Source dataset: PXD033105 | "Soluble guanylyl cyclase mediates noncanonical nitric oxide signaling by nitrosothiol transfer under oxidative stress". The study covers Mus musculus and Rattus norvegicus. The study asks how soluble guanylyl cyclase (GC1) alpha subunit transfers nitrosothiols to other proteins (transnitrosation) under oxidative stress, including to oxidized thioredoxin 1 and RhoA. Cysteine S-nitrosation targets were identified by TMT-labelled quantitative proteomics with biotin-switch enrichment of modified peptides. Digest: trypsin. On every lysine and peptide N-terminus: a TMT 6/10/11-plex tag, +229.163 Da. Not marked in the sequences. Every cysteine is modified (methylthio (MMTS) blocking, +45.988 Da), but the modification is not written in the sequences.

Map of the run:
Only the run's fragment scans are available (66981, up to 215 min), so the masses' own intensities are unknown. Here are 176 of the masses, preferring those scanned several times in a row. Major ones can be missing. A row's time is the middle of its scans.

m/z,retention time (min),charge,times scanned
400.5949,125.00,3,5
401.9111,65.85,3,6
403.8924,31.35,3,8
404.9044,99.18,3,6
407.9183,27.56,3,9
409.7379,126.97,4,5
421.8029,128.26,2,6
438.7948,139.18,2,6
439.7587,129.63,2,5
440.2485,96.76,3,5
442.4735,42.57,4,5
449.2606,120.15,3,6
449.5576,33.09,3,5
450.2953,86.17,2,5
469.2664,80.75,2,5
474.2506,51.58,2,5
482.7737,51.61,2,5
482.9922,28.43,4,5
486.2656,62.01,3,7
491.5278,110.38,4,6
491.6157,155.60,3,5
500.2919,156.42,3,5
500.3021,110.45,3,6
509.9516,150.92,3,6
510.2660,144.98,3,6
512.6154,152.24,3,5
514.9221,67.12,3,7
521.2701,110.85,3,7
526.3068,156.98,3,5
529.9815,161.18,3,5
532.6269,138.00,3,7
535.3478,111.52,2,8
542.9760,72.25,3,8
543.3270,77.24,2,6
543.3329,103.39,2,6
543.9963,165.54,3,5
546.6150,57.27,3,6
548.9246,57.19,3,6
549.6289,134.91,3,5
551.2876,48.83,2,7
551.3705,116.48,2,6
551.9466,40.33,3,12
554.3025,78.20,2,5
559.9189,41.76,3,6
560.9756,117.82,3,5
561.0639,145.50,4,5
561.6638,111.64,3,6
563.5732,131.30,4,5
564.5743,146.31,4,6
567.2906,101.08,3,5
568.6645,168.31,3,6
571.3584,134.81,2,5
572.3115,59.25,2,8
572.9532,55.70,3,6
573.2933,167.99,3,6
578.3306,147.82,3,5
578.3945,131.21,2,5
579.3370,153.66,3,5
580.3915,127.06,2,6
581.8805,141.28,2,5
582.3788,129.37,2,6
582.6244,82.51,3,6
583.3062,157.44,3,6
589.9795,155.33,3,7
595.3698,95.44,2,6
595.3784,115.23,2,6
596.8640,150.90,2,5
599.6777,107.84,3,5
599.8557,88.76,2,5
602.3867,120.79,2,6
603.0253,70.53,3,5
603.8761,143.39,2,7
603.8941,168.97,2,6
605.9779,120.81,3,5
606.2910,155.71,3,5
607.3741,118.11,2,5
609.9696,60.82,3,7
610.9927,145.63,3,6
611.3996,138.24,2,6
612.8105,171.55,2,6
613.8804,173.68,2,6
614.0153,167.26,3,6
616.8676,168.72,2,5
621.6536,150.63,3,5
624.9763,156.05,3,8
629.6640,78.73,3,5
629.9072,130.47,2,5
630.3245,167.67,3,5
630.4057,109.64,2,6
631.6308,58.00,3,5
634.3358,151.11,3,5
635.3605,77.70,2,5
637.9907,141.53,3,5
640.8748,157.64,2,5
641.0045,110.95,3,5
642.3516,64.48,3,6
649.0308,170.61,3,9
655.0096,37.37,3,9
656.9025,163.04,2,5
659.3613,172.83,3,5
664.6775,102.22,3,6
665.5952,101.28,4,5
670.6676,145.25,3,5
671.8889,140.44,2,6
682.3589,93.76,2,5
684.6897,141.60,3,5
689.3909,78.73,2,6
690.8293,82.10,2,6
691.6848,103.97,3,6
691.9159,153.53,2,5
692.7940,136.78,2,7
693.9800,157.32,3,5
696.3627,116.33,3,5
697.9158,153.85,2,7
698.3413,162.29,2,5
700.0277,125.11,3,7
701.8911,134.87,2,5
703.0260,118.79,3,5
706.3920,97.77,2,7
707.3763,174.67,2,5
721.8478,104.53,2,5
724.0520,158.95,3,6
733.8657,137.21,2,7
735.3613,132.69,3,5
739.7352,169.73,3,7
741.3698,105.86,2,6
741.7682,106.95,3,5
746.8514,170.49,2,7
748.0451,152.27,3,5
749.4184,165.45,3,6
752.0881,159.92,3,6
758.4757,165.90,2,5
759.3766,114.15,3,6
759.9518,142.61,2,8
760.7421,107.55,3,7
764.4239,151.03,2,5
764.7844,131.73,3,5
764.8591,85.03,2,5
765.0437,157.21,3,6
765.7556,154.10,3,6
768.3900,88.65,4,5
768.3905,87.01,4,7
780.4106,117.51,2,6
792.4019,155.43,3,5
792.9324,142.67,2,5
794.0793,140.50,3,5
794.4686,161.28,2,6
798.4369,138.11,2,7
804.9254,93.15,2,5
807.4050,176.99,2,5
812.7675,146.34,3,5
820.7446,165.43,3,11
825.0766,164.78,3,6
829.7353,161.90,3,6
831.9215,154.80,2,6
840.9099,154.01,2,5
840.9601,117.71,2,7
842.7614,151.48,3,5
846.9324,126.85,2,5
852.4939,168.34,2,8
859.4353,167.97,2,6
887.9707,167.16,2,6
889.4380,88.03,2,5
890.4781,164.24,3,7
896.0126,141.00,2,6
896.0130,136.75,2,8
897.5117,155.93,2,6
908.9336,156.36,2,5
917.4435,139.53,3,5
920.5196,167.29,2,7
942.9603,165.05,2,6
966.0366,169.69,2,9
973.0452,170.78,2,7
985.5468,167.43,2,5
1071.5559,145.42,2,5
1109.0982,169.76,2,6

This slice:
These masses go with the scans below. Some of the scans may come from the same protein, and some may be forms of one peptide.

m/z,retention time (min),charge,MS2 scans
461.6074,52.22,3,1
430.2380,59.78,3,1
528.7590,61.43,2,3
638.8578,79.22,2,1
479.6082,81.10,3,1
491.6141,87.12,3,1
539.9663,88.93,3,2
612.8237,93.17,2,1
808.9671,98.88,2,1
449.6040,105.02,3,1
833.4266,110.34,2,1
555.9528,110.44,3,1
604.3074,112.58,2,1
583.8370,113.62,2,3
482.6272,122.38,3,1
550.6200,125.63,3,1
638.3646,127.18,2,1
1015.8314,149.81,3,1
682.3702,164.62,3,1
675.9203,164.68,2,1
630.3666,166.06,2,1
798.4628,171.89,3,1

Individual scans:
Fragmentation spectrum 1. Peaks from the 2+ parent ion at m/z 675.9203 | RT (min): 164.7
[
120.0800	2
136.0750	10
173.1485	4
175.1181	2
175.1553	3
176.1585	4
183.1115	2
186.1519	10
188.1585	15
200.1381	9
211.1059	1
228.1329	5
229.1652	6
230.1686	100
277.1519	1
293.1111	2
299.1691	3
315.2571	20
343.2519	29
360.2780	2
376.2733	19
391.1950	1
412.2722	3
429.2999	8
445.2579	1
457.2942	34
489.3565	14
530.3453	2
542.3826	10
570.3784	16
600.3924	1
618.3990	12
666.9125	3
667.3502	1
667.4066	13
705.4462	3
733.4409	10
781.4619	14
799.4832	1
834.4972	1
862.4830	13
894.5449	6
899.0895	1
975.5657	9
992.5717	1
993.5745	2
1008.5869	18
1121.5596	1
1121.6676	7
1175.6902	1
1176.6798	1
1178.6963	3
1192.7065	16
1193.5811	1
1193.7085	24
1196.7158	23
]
Assignment: LNLYELK
Est. probability: 0.99
Source protein: Proteasome subunit beta type-3 (Psmb3, P40112, Rattus norvegicus)
Fragment annotation:
- immonium Y, 136.0750
- int(NL-CO), 200.1381
- int(NL), 228.1329
- tag ion, 230.1686
- int(LY), 277.1519
- int(YE), 293.1111
- a1, 315.2571
- b1, 343.2519
- y1, 376.2733
- int(NLY), 391.1950
- a2, 429.2999
- b2, 457.2942
- y2, 489.3565
- a3, 542.3826
- b3, 570.3784
- y3-H2O, 600.3924
- y3, 618.3990
- parent-H2O^2, 666.9125
- parent-NH3^2, 667.4066
- a4, 705.4462
- b4, 733.4409
- y4, 781.4619
- b5, 862.4830
- y5, 894.5449
- b6, 975.5657
- y6, 1008.5869

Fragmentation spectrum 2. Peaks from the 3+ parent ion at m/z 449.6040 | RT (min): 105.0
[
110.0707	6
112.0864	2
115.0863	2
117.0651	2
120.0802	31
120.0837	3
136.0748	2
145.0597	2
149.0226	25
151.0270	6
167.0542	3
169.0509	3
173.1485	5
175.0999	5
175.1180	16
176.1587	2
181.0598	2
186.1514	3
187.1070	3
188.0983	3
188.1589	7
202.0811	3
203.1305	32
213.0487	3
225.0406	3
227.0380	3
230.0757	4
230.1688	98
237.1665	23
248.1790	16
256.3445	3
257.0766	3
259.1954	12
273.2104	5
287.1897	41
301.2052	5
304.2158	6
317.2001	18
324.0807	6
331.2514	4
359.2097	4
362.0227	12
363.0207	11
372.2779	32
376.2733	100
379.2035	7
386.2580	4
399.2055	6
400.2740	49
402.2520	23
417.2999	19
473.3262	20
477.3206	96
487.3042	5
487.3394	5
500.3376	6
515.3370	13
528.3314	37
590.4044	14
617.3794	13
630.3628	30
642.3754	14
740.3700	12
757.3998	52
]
Assignment: GIQNDLTK
Est. probability: 0.99
Source protein: Caveolae-associated protein 2 (Cavin2, Q66H98, Rattus norvegicus)
Fragment annotation:
- int(ND-CO), 202.0811
- int(ND), 230.0757
- tag ion, 230.1688
- a1, 259.1954
- b1, 287.1897
- a2, 372.2779
- y1, 376.2733
- b2, 400.2740
- y2, 477.3206
- a3, 500.3376
- b3, 528.3314
- y3, 590.4044
- b4, 642.3754
- b5-NH3, 740.3700
- b5, 757.3998

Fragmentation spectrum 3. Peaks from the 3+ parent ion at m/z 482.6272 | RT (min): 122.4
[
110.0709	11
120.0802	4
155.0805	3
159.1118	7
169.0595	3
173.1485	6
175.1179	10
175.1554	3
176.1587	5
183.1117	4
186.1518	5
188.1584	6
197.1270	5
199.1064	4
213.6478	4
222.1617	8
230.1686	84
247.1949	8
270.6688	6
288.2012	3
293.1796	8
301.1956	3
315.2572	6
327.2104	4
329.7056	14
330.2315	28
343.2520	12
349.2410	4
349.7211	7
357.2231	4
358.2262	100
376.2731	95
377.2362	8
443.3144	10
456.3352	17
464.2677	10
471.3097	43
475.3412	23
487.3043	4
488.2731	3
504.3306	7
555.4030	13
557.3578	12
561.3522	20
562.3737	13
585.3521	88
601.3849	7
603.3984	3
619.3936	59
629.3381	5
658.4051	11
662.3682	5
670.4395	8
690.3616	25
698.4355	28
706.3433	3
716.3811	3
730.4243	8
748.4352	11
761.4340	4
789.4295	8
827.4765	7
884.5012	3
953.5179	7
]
Assignment: QINLEGSVK
Est. probability: 0.99
Source protein: Caveolae-associated protein 2 (Cavin2, Q66H98, Rattus norvegicus)
Fragment annotation:
- tag ion, 230.1686
- y4-H2O^2, 301.1956
- a1, 330.2315
- b1, 358.2262
- y1, 376.2731
- a2, 443.3144
- b2, 471.3097
- y2, 475.3412
- a3, 557.3578
- y3, 562.3737
- b3, 585.3521
- y4-H2O, 601.3849
- y4, 619.3936
- a4, 670.4395
- b4, 698.4355
- y5-H2O, 730.4243
- y5, 748.4352
- b5, 827.4765
- b6, 884.5012
- b7-H2O, 953.5179
Apparently also in the isolation window: FSPEVPGQK, charge 3, m/z 482.95; its peaks: b2 464.2677, y2 504.3306, y3 561.3522, y4 658.4051, b4 690.3616, b5 789.4295

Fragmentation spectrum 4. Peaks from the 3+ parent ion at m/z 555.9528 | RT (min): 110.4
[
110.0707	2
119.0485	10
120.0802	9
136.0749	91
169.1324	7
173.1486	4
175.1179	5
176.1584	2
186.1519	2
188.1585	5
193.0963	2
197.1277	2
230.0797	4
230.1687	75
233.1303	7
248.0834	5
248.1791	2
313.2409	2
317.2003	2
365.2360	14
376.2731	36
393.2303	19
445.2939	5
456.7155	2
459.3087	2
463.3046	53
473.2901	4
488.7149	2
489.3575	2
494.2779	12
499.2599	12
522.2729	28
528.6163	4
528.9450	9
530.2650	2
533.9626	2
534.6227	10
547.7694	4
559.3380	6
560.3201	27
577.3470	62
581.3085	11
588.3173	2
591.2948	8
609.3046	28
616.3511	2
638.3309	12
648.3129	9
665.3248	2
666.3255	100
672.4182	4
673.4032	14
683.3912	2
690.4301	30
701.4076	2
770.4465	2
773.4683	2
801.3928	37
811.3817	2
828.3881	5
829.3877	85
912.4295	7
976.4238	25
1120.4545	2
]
Assignment: YESGYM[+15.9949]LNSK
Est. probability: 0.99
Source protein: Caveolae-associated protein 2 (Cavin2, Q66H98, Rattus norvegicus)
Fragment annotation:
- immonium Y, 136.0749
- tag ion, 230.1687
- a1, 365.2360
- y1, 376.2731
- b1, 393.2303
- y2-H2O, 445.2939
- y2, 463.3046
- a2, 494.2779
- b2, 522.2729
- parent-CH4SO^3, 534.6227
- y3-H2O, 559.3380
- y3-NH3, 560.3201
- y3, 577.3470
- a3, 581.3085
- b3-H2O, 591.2948
- b3, 609.3046
- a4, 638.3309
- b4-H2O, 648.3129
- b4, 666.3255
- y4-H2O, 672.4182
- y4-NH3, 673.4032
- y4, 690.4301
- y5-CH4SO, 773.4683
- a5, 801.3928
- b5-H2O, 811.3817
- b5, 829.3877
- b6-CH4SO, 912.4295
- b6, 976.4238

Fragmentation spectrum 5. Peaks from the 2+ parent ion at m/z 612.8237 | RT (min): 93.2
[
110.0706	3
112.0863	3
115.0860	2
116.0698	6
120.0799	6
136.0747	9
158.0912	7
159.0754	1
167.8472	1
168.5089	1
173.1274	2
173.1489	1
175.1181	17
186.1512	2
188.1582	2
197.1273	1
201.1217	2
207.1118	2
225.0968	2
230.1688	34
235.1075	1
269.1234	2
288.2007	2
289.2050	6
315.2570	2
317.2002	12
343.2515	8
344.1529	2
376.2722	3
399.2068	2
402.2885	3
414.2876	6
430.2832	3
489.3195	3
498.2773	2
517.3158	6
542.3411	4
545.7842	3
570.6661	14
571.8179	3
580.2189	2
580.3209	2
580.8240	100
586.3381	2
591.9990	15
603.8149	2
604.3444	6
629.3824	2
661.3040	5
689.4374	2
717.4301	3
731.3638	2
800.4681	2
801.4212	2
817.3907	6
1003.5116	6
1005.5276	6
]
Assignment: SLSSLM[+15.9949]GER
Est. probability: 0.99
Source protein: Proton myo-inositol cotransporter (Slc2a13, Q921A2, Rattus norvegicus)
Fragment annotation:
- immonium R-NH3, 112.0863
- y1-NH3, 158.0912
- y1, 175.1181
- tag ion, 230.1688
- a1, 289.2050
- b1, 317.2002
- y3-NH3, 344.1529
- a2, 402.2885
- b2, 430.2832
- a3, 489.3195
- b3, 517.3158
- parent-CH4SO^2, 580.8240
- b4-H2O, 586.3381
- parent-H2O^2, 603.8149
- b4, 604.3444
- a5, 689.4374
- b5, 717.4301
- y7-CH4SO, 731.3638
- b6-CH4SO, 800.4681

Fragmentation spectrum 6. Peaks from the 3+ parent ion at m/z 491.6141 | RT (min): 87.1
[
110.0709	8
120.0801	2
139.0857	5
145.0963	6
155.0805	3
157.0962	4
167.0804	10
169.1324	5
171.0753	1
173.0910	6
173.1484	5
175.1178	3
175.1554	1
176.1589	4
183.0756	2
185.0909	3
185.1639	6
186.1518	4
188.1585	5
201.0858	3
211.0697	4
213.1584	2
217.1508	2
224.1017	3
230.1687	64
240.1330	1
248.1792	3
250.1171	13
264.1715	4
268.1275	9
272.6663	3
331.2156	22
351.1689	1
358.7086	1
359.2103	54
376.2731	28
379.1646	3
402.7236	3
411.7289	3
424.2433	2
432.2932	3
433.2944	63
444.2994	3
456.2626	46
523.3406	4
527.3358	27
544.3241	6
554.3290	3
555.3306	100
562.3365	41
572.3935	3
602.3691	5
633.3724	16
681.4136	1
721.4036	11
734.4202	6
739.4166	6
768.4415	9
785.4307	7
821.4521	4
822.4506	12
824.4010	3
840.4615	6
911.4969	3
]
Assignment: EPVPSTAEGK
Est. probability: 0.99
Source protein: Caveolae-associated protein 2 (Cavin2, Q66H98, Rattus norvegicus)
Fragment annotation:
- int(TA-CO), 145.0963
- int(TA-H2O), 155.0805
- int(PS-CO), 157.0962
- int(PS-H2O), 167.0804
- int(TA), 173.0910
- int(AE-H2O), 183.0756
- int(PS), 185.0909
- int(AE), 201.0858
- y2^2, 217.1508
- tag ion, 230.1687
- y3-H2O^2, 272.6663
- a1, 331.2156
- y5-H2O^2, 358.7086
- b1, 359.2103
- y1, 376.2731
- y2, 433.2944
- b2, 456.2626
- a3, 527.3358
- y3-H2O, 544.3241
- b3, 555.3306
- y3, 562.3365
- y4, 633.3724
- b5-H2O, 721.4036
- y5, 734.4202
- b5, 739.4166
- y6, 821.4521
- b6-H2O, 822.4506
- b6, 840.4615
- b7, 911.4969

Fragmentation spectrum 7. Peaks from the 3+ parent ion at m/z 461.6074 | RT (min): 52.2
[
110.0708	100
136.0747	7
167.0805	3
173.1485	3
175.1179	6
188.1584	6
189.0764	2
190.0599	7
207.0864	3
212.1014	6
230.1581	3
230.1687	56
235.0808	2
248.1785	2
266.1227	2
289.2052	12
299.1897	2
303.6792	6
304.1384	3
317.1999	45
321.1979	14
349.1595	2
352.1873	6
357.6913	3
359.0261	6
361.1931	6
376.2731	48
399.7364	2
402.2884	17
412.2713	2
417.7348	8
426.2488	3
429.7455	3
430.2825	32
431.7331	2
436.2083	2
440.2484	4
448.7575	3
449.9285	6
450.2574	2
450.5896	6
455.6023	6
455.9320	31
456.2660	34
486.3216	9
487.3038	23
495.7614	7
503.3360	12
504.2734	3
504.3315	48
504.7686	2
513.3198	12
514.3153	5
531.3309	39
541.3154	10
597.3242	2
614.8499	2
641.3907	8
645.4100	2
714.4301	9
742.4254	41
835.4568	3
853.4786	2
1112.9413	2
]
Assignment: SLTPNHQK
Est. probability: 0.99
Source protein: Caveolae-associated protein 2 (Cavin2, Q66H98, Rattus norvegicus)
Fragment annotation:
- immonium H, 110.0708
- int(PN), 212.1014
- tag ion, 230.1687
- int(HQ), 266.1227
- a1, 289.2052
- b1, 317.1999
- y3^2, 321.1979
- int(PNH), 349.1595
- y1, 376.2731
- a2, 402.2884
- b2-H2O, 412.2713
- b2, 430.2825
- b6-NH3^2, 431.7331
- b6^2, 440.2484
- parent-H2O^3, 455.6023
- parent-NH3^3, 455.9320
- parent-NH3^3 isotope, 456.2660
- y2-H2O, 486.3216
- y2-NH3, 487.3038
- b7-NH3^2, 495.7614
- a3, 503.3360
- b7^2, 504.2734
- y2, 504.3315
- b3-H2O, 513.3198
- b3, 531.3309
- y3, 641.3907
- a5, 714.4301
- b5, 742.4254
- y5-NH3, 835.4568

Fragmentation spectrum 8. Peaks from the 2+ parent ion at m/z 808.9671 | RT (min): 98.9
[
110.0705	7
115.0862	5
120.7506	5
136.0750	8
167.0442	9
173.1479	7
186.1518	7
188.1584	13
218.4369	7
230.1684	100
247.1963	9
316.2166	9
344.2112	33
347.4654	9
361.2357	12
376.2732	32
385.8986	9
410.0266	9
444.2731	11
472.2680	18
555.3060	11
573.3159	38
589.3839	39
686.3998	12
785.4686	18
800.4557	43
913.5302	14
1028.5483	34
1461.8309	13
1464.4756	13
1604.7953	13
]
Assignment: NQTLVQDNVK
Est. probability: 0.99
Source protein: Aquaporin-1 (Aqp1, P29975, Rattus norvegicus)
Fragment annotation:
- tag ion, 230.1684
- a1, 316.2166
- b1, 344.2112
- y1, 376.2732
- a2, 444.2731
- b2, 472.2680
- b3-H2O, 555.3060
- b3, 573.3159
- y3, 589.3839
- b4, 686.3998
- b5, 785.4686
- parent-NH3^2, 800.4557
- b6, 913.5302
- b7, 1028.5483

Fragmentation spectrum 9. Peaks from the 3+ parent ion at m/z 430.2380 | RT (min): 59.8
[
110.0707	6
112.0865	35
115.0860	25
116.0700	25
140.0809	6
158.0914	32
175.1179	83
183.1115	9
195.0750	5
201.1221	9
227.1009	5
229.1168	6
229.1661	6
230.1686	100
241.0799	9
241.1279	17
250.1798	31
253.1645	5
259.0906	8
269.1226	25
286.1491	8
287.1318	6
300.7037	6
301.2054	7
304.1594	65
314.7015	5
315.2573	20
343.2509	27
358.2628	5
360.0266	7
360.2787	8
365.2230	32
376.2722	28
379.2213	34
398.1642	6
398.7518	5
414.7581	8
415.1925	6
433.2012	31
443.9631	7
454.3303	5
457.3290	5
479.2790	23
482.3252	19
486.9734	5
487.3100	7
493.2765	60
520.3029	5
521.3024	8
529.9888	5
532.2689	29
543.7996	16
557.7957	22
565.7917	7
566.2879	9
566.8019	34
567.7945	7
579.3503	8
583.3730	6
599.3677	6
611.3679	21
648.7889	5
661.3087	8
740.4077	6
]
Assignment: none found

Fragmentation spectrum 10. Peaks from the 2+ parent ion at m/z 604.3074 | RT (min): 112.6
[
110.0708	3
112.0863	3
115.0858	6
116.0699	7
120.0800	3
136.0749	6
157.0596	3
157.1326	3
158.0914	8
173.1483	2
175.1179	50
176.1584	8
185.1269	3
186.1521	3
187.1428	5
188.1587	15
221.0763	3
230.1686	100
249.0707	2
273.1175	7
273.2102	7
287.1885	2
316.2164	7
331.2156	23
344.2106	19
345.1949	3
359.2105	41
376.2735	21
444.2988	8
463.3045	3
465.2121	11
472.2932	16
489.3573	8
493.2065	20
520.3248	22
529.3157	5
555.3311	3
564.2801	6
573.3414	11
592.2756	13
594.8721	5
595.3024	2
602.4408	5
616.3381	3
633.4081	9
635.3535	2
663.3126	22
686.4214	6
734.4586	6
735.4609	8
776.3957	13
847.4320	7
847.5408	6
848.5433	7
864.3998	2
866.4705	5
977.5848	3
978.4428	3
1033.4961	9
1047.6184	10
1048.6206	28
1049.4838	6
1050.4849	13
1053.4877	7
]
Assignment: NCVAIAADR
Est. probability: 0.99
Source protein: Proteasome subunit beta type-3 (Psmb3, P40112, Rattus norvegicus)
Fragment annotation:
- immonium R-NH3, 112.0863
- y1-NH3, 158.0914
- y1, 175.1179
- tag ion, 230.1686
- y2-NH3, 273.1175
- a1, 316.2164
- b1, 344.2106
- a2, 465.2121
- b2, 493.2065
- a3, 564.2801
- b3, 592.2756
- parent-H2O^2, 595.3024
- y6, 616.3381
- b4, 663.3126
- b5, 776.3957
- b6, 847.4320
- y8, 864.3998
- b8, 1033.4961

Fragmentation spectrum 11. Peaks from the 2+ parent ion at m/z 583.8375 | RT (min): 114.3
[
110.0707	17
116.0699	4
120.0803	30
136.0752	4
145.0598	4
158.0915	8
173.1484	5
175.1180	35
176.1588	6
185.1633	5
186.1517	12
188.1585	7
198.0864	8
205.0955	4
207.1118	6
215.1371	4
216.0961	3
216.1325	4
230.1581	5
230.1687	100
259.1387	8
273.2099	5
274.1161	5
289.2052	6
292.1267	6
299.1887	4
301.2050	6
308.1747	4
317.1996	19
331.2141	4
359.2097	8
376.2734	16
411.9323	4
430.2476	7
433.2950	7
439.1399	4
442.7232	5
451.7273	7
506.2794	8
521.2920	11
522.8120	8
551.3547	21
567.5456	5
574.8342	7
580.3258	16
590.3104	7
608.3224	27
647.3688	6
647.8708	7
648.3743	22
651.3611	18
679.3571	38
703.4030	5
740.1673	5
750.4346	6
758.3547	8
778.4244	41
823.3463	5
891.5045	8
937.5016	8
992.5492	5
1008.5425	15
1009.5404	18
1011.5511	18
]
Assignment: SFGSAVLTR
Est. probability: 0.99
Source protein: Aquaporin-1 (Aqp1, P29975, Rattus norvegicus)
Fragment annotation:
- immonium F, 120.0803
- y1-NH3, 158.0915
- y1, 175.1180
- int(GSA-H2O), 198.0864
- int(GSA), 216.0961
- tag ion, 230.1687
- y2-NH3, 259.1387
- int(FGS-H2O), 274.1161
- a1, 289.2052
- int(FGS), 292.1267
- b1, 317.1996
- b3, 521.2920
- parent-H2O^2, 574.8342
- a4, 580.3258
- b4-H2O, 590.3104
- b4, 608.3224
- a5, 651.3611
- b5, 679.3571
- y7, 703.4030
- a6, 750.4346
- b6, 778.4244
- b7, 891.5045
- b8, 992.5492

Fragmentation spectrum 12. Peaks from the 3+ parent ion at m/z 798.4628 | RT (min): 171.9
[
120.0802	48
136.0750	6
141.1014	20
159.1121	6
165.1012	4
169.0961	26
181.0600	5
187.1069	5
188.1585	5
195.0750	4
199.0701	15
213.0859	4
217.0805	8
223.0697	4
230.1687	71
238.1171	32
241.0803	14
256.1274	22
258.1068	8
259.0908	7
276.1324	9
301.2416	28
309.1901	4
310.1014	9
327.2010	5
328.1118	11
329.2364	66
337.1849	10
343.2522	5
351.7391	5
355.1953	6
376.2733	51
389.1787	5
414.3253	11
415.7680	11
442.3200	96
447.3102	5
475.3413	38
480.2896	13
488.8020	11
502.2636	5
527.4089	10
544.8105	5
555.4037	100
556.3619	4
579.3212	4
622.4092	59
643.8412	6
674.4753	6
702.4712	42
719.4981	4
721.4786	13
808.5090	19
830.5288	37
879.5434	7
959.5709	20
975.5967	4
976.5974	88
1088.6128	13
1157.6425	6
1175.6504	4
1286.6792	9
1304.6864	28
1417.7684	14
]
Assignment: VLIFQEESEIPASVFVK
Est. probability: 0.99
Source protein: Caveolae-associated protein 2 (Cavin2, Q66H98, Rattus norvegicus)
Fragment annotation:
- immonium F, 120.0802
- int(PA-CO), 141.1014
- int(SV-CO), 159.1121
- int(PA), 169.0961
- int(SV), 187.1069
- int(ES-H2O), 199.0701
- int(ES), 217.0805
- tag ion, 230.1687
- int(PAS-H2O), 238.1171
- int(EE-H2O), 241.0803
- int(PAS), 256.1274
- int(QE), 258.1068
- int(EE), 259.0908
- int(FQ), 276.1324
- a1, 301.2416
- b1, 329.2364
- int(PASV), 355.1953
- y1, 376.2733
- a2, 414.3253
- b2, 442.3200
- y2, 475.3413
- y7-NH3^2, 480.2896
- y7^2, 488.8020
- int(PASVF), 502.2636
- a3, 527.4089
- b3, 555.4037
- y3, 622.4092
- a4, 674.4753
- b4, 702.4712
- y4, 721.4786
- y5, 808.5090
- b5, 830.5288
- y6, 879.5434
- b6, 959.5709
- y7, 976.5974
- b7, 1088.6128
- b8-H2O, 1157.6425
- b8, 1175.6504
- b9-H2O, 1286.6792
- b9, 1304.6864
- b10, 1417.7684

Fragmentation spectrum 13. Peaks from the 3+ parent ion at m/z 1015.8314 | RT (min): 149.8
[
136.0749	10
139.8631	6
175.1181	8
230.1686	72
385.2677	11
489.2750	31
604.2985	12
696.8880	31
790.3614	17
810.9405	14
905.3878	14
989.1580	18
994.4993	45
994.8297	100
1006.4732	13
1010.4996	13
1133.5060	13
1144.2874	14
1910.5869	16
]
Assignment: M[+15.9949]KVWTSGQVEEYDLDADDINSR
Est. probability: 0.90
Source protein: Aquaporin-1 (Aqp1, P29975, Rattus norvegicus)
Fragment annotation:
- immonium Y, 136.0749
- y1, 175.1181
- tag ion, 230.1686
- y4, 489.2750
- y5, 604.2985
- b8^2, 696.8880
- y7, 790.3614
- b10^2, 810.9405
- y8, 905.3878
- parent-CH4SO^3, 994.4993
- parent-CH4SO^3 isotope, 994.8297
- y10, 1133.5060

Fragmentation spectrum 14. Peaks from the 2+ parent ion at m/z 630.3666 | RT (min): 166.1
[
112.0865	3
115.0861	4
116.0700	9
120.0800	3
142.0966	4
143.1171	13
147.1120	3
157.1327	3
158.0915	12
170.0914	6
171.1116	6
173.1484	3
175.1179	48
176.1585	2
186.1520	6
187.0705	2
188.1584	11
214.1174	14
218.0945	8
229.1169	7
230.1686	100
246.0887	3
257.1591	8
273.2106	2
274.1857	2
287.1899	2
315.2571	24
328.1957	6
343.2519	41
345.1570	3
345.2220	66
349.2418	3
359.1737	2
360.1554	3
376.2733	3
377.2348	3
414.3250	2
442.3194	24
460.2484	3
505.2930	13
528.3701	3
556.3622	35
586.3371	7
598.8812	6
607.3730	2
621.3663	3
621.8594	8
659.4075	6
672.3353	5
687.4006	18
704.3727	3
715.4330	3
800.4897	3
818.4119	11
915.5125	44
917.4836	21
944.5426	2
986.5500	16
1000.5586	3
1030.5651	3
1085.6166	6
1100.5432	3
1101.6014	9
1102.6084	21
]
Assignment: LVNMLDAVR
Est. probability: 0.99
Source protein: Caveolae-associated protein 2 (Cavin2, Q66H98, Rattus norvegicus)
Fragment annotation:
- immonium R-NH3, 112.0865
- int(AV-CO), 143.1171
- y1-NH3, 158.0915
- int(AV), 171.1116
- y1, 175.1179
- int(DA), 187.0705
- int(VN), 214.1174
- int(NM-CO), 218.0945
- int(LD), 229.1169
- tag ion, 230.1686
- int(NM), 246.0887
- y2-NH3, 257.1591
- y2, 274.1857
- a1, 315.2571
- y3-NH3, 328.1957
- b1, 343.2519
- int(VNM), 345.1570
- y3, 345.2220
- int(NML), 359.1737
- int(MLD), 360.1554
- a2, 414.3250
- b2, 442.3194
- y4, 460.2484
- a3, 528.3701
- b3, 556.3622
- parent-H2O^2, 621.3663
- parent-NH3^2, 621.8594
- a4, 659.4075
- b4, 687.4006
- y6, 704.3727
- b5, 800.4897
- y7, 818.4119
- b6, 915.5125
- y8, 917.4836
- b7, 986.5500
- b8, 1085.6166

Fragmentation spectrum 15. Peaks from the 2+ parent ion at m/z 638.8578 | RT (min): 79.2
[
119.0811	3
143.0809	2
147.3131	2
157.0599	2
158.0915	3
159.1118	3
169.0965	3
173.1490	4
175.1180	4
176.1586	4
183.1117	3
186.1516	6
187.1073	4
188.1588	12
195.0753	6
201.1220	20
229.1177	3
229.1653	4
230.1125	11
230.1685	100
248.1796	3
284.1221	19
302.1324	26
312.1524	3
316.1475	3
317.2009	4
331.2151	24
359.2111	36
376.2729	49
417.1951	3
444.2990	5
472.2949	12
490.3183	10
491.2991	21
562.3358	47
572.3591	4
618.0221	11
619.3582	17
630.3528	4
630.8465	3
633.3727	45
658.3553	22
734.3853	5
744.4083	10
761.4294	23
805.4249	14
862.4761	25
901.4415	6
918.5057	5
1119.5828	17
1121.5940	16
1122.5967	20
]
Assignment: ELADENK
Est. probability: 0.99
Source protein: Caveolae-associated protein 2 (Cavin2, Q66H98, Rattus norvegicus)
Fragment annotation:
- tag ion, 230.1685
- a1, 331.2151
- b1, 359.2111
- y1, 376.2729
- a2, 444.2990
- b2, 472.2949
- y2, 490.3183
- y3, 619.3582
- b4, 658.3553
- y4, 734.3853
- y5, 805.4249
- b6, 901.4415
- y6, 918.5057

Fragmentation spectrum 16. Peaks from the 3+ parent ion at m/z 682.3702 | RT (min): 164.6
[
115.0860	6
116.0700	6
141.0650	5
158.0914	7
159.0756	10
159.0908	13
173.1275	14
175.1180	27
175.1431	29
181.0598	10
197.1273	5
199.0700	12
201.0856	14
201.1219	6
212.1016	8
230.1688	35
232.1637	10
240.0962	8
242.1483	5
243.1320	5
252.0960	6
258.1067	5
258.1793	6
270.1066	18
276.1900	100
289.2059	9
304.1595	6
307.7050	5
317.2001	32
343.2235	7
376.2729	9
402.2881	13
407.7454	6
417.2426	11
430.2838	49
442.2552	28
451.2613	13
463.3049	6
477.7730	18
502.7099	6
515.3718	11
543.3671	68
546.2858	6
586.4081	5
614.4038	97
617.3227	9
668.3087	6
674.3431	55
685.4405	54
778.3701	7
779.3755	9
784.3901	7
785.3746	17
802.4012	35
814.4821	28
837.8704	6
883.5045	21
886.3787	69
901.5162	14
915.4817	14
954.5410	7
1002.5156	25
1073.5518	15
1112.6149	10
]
Assignment: SLLAAESAASLQGAELER
Est. probability: 0.99
Source protein: Proton myo-inositol cotransporter (Slc2a13, Q921A2, Rattus norvegicus)
Fragment annotation:
- int(SA-H2O), 141.0650
- y1-NH3, 158.0914
- int(SA), 159.0756
- int(SL-CO), 173.1275
- y1, 175.1180
- int(AE), 201.0856
- int(SL), 201.1219
- tag ion, 230.1688
- int(GAE-H2O), 240.0962
- int(LQ), 242.1483
- int(EL), 243.1320
- int(GAE), 258.1067
- a1, 289.2059
- y2, 304.1595
- b1, 317.2001
- a2, 402.2881
- y3, 417.2426
- b2, 430.2838
- a3, 515.3718
- b3, 543.3671
- y4, 546.2858
- a4, 586.4081
- b4, 614.4038
- y5, 617.3227
- y6, 674.3431
- b5, 685.4405
- y7-H2O, 784.3901
- y7-NH3, 785.3746
- y7, 802.4012
- b6, 814.4821
- b7-H2O, 883.5045
- b7, 901.5162
- y8, 915.4817
- b8-H2O, 954.5410
- y9, 1002.5156
- y10, 1073.5518
- b10-H2O, 1112.6149

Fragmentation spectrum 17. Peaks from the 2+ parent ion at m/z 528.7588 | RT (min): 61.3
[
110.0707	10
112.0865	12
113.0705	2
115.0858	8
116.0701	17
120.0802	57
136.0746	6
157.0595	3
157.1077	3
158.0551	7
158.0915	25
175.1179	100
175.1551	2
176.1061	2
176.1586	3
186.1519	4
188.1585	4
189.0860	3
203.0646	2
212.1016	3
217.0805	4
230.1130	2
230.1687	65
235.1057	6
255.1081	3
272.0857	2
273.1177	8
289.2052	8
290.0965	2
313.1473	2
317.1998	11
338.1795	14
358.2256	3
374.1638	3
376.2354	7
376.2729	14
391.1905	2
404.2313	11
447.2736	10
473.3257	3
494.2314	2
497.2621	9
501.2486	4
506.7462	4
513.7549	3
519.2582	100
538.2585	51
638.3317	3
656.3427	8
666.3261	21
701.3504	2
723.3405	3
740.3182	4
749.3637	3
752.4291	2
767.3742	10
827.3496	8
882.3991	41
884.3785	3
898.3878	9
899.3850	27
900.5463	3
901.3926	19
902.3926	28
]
Assignment: SSDFTDR
Est. probability: 0.99
Source protein: Aquaporin-1 (Aqp1, P29975, Rattus norvegicus)
Fragment annotation:
- immonium R-NH3, 112.0865
- immonium F, 120.0802
- y1-H2O, 157.1077
- y1-NH3, 158.0915
- y1, 175.1179
- int(TD-CO), 189.0860
- int(SD), 203.0646
- int(TD), 217.0805
- tag ion, 230.1687
- y2-NH3, 273.1177
- a1, 289.2052
- b1, 317.1998
- y3-NH3, 374.1638
- a2, 376.2354
- y3, 391.1905
- b2, 404.2313
- b3-H2O, 501.2486
- b3, 519.2582
- y4, 538.2585
- a4, 638.3317
- b4, 666.3261
- y6, 740.3182
- b5-H2O, 749.3637
- b5, 767.3742
- b6, 882.3991

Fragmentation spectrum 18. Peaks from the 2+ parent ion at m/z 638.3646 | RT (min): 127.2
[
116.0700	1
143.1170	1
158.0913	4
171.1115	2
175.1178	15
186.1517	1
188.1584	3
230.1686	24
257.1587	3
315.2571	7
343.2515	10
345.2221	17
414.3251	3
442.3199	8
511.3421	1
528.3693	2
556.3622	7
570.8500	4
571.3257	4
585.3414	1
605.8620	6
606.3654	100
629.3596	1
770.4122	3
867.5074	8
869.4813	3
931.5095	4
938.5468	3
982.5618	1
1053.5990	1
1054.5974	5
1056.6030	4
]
Relative to scan 14, the neutral mass is about 16.00 Da heavier. Shared peaks include scan 14's b1, b2, b3, y1 and y3. Shifted by that mass: that scan's b6 to 931.5095.
Assignment: LVNM[+15.9949]LDAVR
Est. probability: 0.99
Source protein: Caveolae-associated protein 2 (Cavin2, Q66H98, Rattus norvegicus)
Fragment annotation:
- y1-NH3, 158.0913
- y1, 175.1178
- tag ion, 230.1686
- y2-NH3, 257.1587
- a1, 315.2571
- b1, 343.2515
- y3, 345.2221
- a2, 414.3251
- b2, 442.3199
- a3, 528.3693
- b3, 556.3622
- parent-CH4SO^2, 606.3654
- parent-H2O^2, 629.3596
- y7-CH4SO, 770.4122
- b6-CH4SO, 867.5074
- y8-CH4SO, 869.4813
- b6, 931.5095
- b7-CH4SO, 938.5468

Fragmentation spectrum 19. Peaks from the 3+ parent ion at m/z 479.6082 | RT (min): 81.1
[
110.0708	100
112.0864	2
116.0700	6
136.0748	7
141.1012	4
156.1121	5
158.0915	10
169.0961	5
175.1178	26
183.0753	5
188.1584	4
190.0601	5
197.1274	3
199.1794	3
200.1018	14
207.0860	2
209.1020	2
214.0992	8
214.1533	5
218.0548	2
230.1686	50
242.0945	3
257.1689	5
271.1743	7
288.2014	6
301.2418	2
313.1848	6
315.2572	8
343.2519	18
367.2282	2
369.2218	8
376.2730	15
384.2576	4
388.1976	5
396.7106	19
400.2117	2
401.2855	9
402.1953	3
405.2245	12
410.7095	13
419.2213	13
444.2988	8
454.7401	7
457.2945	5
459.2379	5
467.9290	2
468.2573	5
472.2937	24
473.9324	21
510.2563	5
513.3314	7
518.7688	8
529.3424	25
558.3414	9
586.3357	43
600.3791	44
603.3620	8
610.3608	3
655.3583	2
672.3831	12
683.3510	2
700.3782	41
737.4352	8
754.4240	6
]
Assignment: LENNHAQLLR
Est. probability: 0.99
Source protein: Caveolae-associated protein 2 (Cavin2, Q66H98, Rattus norvegicus)
Fragment annotation:
- immonium H, 110.0708
- immonium R-NH3, 112.0864
- y1-NH3, 158.0915
- y1, 175.1178
- int(AQ), 200.1018
- int(HA), 209.1020
- tag ion, 230.1686
- y2-NH3, 271.1743
- y2, 288.2014
- int(AQL), 313.1848
- a1, 315.2572
- b1, 343.2519
- y6^2, 369.2218
- y3-NH3, 384.2576
- y3, 401.2855
- b5-NH3^2, 410.7095
- b5^2, 419.2213
- a2, 444.2988
- b6^2, 454.7401
- b2, 472.2937
- parent-NH3^3, 473.9324
- b7-NH3^2, 510.2563
- b7^2, 518.7688
- y4, 529.3424
- a3, 558.3414
- b3, 586.3357
- y5, 600.3791
- a4, 672.3831
- b4-NH3, 683.3510
- b4, 700.3782
- y6, 737.4352

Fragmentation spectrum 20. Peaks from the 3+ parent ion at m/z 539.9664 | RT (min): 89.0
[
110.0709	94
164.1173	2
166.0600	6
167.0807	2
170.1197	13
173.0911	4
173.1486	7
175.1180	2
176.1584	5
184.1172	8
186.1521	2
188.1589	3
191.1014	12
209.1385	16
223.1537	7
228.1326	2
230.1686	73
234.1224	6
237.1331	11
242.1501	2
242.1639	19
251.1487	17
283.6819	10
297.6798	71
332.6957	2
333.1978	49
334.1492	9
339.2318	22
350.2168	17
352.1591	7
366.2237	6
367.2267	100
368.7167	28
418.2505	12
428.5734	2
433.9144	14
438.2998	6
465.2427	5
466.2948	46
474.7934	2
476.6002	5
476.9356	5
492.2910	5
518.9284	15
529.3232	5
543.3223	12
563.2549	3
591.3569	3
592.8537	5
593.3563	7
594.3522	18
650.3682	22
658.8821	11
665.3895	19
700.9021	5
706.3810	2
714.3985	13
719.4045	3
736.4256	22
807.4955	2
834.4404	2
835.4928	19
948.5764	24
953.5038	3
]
Assignment: HVQAAVLHVDQTA
Est. probability: 0.99
Source protein: Caveolae-associated protein 2 (Cavin2, Q66H98, Rattus norvegicus)
Fragment annotation:
- immonium H, 110.0709
- y2-H2O, 173.0911
- b1^2, 184.1172
- y2, 191.1014
- int(HV-CO), 209.1385
- int(LH-CO), 223.1537
- int(VQ), 228.1326
- tag ion, 230.1686
- int(HV), 237.1331
- int(AAV), 242.1501
- int(LH), 251.1487
- b3^2, 297.6798
- b4^2, 333.1978
- a1, 339.2318
- int(VLH), 350.2168
- int(HVD), 352.1591
- b1, 367.2267
- b5^2, 368.7167
- b6^2, 418.2505
- a2, 438.2998
- int(LHVD), 465.2427
- b2, 466.2948
- b7^2, 474.7934
- b8^2, 543.3223
- b9^2, 592.8537
- b9^2 isotope, 593.3563
- b3, 594.3522
- b10^2, 650.3682
- b4, 665.3895
- b11^2, 714.3985
- b5-NH3, 719.4045
- b5, 736.4256
- a6, 807.4955
- b6, 835.4928
- b7, 948.5764
- y9, 953.5038

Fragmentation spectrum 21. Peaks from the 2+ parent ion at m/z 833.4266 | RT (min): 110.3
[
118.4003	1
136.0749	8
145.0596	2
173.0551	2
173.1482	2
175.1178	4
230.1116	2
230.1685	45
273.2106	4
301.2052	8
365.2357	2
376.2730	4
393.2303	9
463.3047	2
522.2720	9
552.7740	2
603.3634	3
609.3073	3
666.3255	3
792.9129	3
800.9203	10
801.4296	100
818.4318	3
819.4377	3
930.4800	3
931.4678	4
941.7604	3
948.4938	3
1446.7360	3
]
The same neutral mass as scan 4, in a different charge state and at about the same time. The peaks in common include that scan's b1, b2, b3, b4, y1 and y2.
Assignment: YESGYM[+15.9949]LNSK
Est. probability: 0.99
Source protein: Caveolae-associated protein 2 (Cavin2, Q66H98, Rattus norvegicus)
Fragment annotation:
- immonium Y, 136.0749
- tag ion, 230.1685
- a1, 365.2357
- y1, 376.2730
- b1, 393.2303
- y2, 463.3047
- b2, 522.2720
- b3, 609.3073
- b4, 666.3255
- parent-CH4SO^2, 801.4296

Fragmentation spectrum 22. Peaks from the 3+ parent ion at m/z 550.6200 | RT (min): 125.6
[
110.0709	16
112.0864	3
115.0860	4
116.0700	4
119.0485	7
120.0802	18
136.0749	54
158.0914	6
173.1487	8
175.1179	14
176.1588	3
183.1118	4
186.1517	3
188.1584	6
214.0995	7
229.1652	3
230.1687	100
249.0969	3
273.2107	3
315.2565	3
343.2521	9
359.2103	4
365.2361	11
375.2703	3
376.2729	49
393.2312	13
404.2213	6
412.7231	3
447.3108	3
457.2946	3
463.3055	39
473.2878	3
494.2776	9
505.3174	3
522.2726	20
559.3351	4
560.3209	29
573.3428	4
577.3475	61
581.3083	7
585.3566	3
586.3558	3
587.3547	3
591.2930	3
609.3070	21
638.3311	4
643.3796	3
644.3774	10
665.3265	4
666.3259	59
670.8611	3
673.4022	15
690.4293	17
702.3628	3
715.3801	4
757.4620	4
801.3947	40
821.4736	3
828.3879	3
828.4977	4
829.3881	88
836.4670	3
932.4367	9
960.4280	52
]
Compared with scan 4, this peptide measures about 16.00 Da lighter. Shared peaks include scan 4's b2, b3, b4, b5, y1, y2, y3 and y4. Shifted by that mass: that scan's b6 to 960.4280.
Assignment: YESGYMLNSK
Est. probability: 0.99
Source protein: Caveolae-associated protein 2 (Cavin2, Q66H98, Rattus norvegicus)
Fragment annotation:
- immonium Y, 136.0749
- tag ion, 230.1687
- a1, 365.2361
- y1, 376.2729
- b1, 393.2312
- y2, 463.3055
- a2, 494.2776
- b2, 522.2726
- y3-H2O, 559.3351
- y3-NH3, 560.3209
- y3, 577.3475
- a3, 581.3083
- b3-H2O, 591.2930
- b3, 609.3070
- a4, 638.3311
- b4, 666.3259
- y4-NH3, 673.4022
- y4, 690.4293
- a5, 801.3947
- y5, 821.4736
- b5, 829.3881
- a6, 932.4367
- b6, 960.4280

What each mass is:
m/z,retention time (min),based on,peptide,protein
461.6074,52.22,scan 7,SLTPNHQK,Cavin2
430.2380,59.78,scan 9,unknown,-
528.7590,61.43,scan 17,SSDFTDR,Aqp1
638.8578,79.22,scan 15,ELADENK,Cavin2
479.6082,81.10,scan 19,LENNHAQLLR,Cavin2
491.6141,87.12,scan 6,EPVPSTAEGK,Cavin2
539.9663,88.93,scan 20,HVQAAVLHVDQTA,Cavin2
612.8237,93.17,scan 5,SLSSLM[+15.9949]GER,Slc2a13
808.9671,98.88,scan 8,NQTLVQDNVK,Aqp1
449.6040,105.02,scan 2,GIQNDLTK,Cavin2
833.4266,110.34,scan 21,YESGYM[+15.9949]LNSK,Cavin2
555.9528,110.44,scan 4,YESGYM[+15.9949]LNSK,Cavin2
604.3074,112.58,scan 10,NCVAIAADR,Psmb3
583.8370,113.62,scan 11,SFGSAVLTR,Aqp1
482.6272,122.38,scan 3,QINLEGSVK,Cavin2
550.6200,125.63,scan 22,YESGYMLNSK,Cavin2
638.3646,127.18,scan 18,LVNM[+15.9949]LDAVR,Cavin2
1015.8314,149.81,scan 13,M[+15.9949]KVWTSGQVEEYDLDADDINSR,Aqp1
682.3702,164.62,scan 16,SLLAAESAASLQGAELER,Slc2a13
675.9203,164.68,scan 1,LNLYELK,Psmb3
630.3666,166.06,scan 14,LVNMLDAVR,Cavin2
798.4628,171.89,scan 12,VLIFQEESEIPASVFVK,Cavin2

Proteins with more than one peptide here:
- Scans 1 and 10: 2 peptides of Proteasome subunit beta type-3 (Psmb3, P40112, Rattus norvegicus). These scans cover residues 18-26 and 71-77 of its 205 residues.
- Scans 2, 3, 4, 6, 7, 12, 14, 15, 18, 19, 20, 21 and 22: 10 peptides of Caveolae-associated protein 2 (Cavin2, Q66H98, Rattus norvegicus). These scans cover residues 65-73, 83-99, 142-151, 157-190, 273-280, 387-396 and 405-417 of its 417 residues.
- Scans 5 and 16: 2 peptides of Proton myo-inositol cotransporter (Slc2a13, Q921A2, Rattus norvegicus). These scans cover residues 15-23 and 38-55 of its 637 residues.
- Scans 8, 11, 13 and 17: 4 peptides of Aquaporin-1 (Aqp1, P29975, Rattus norvegicus). These scans cover residues 42-51, 196-204 and 235-263 of its 269 residues.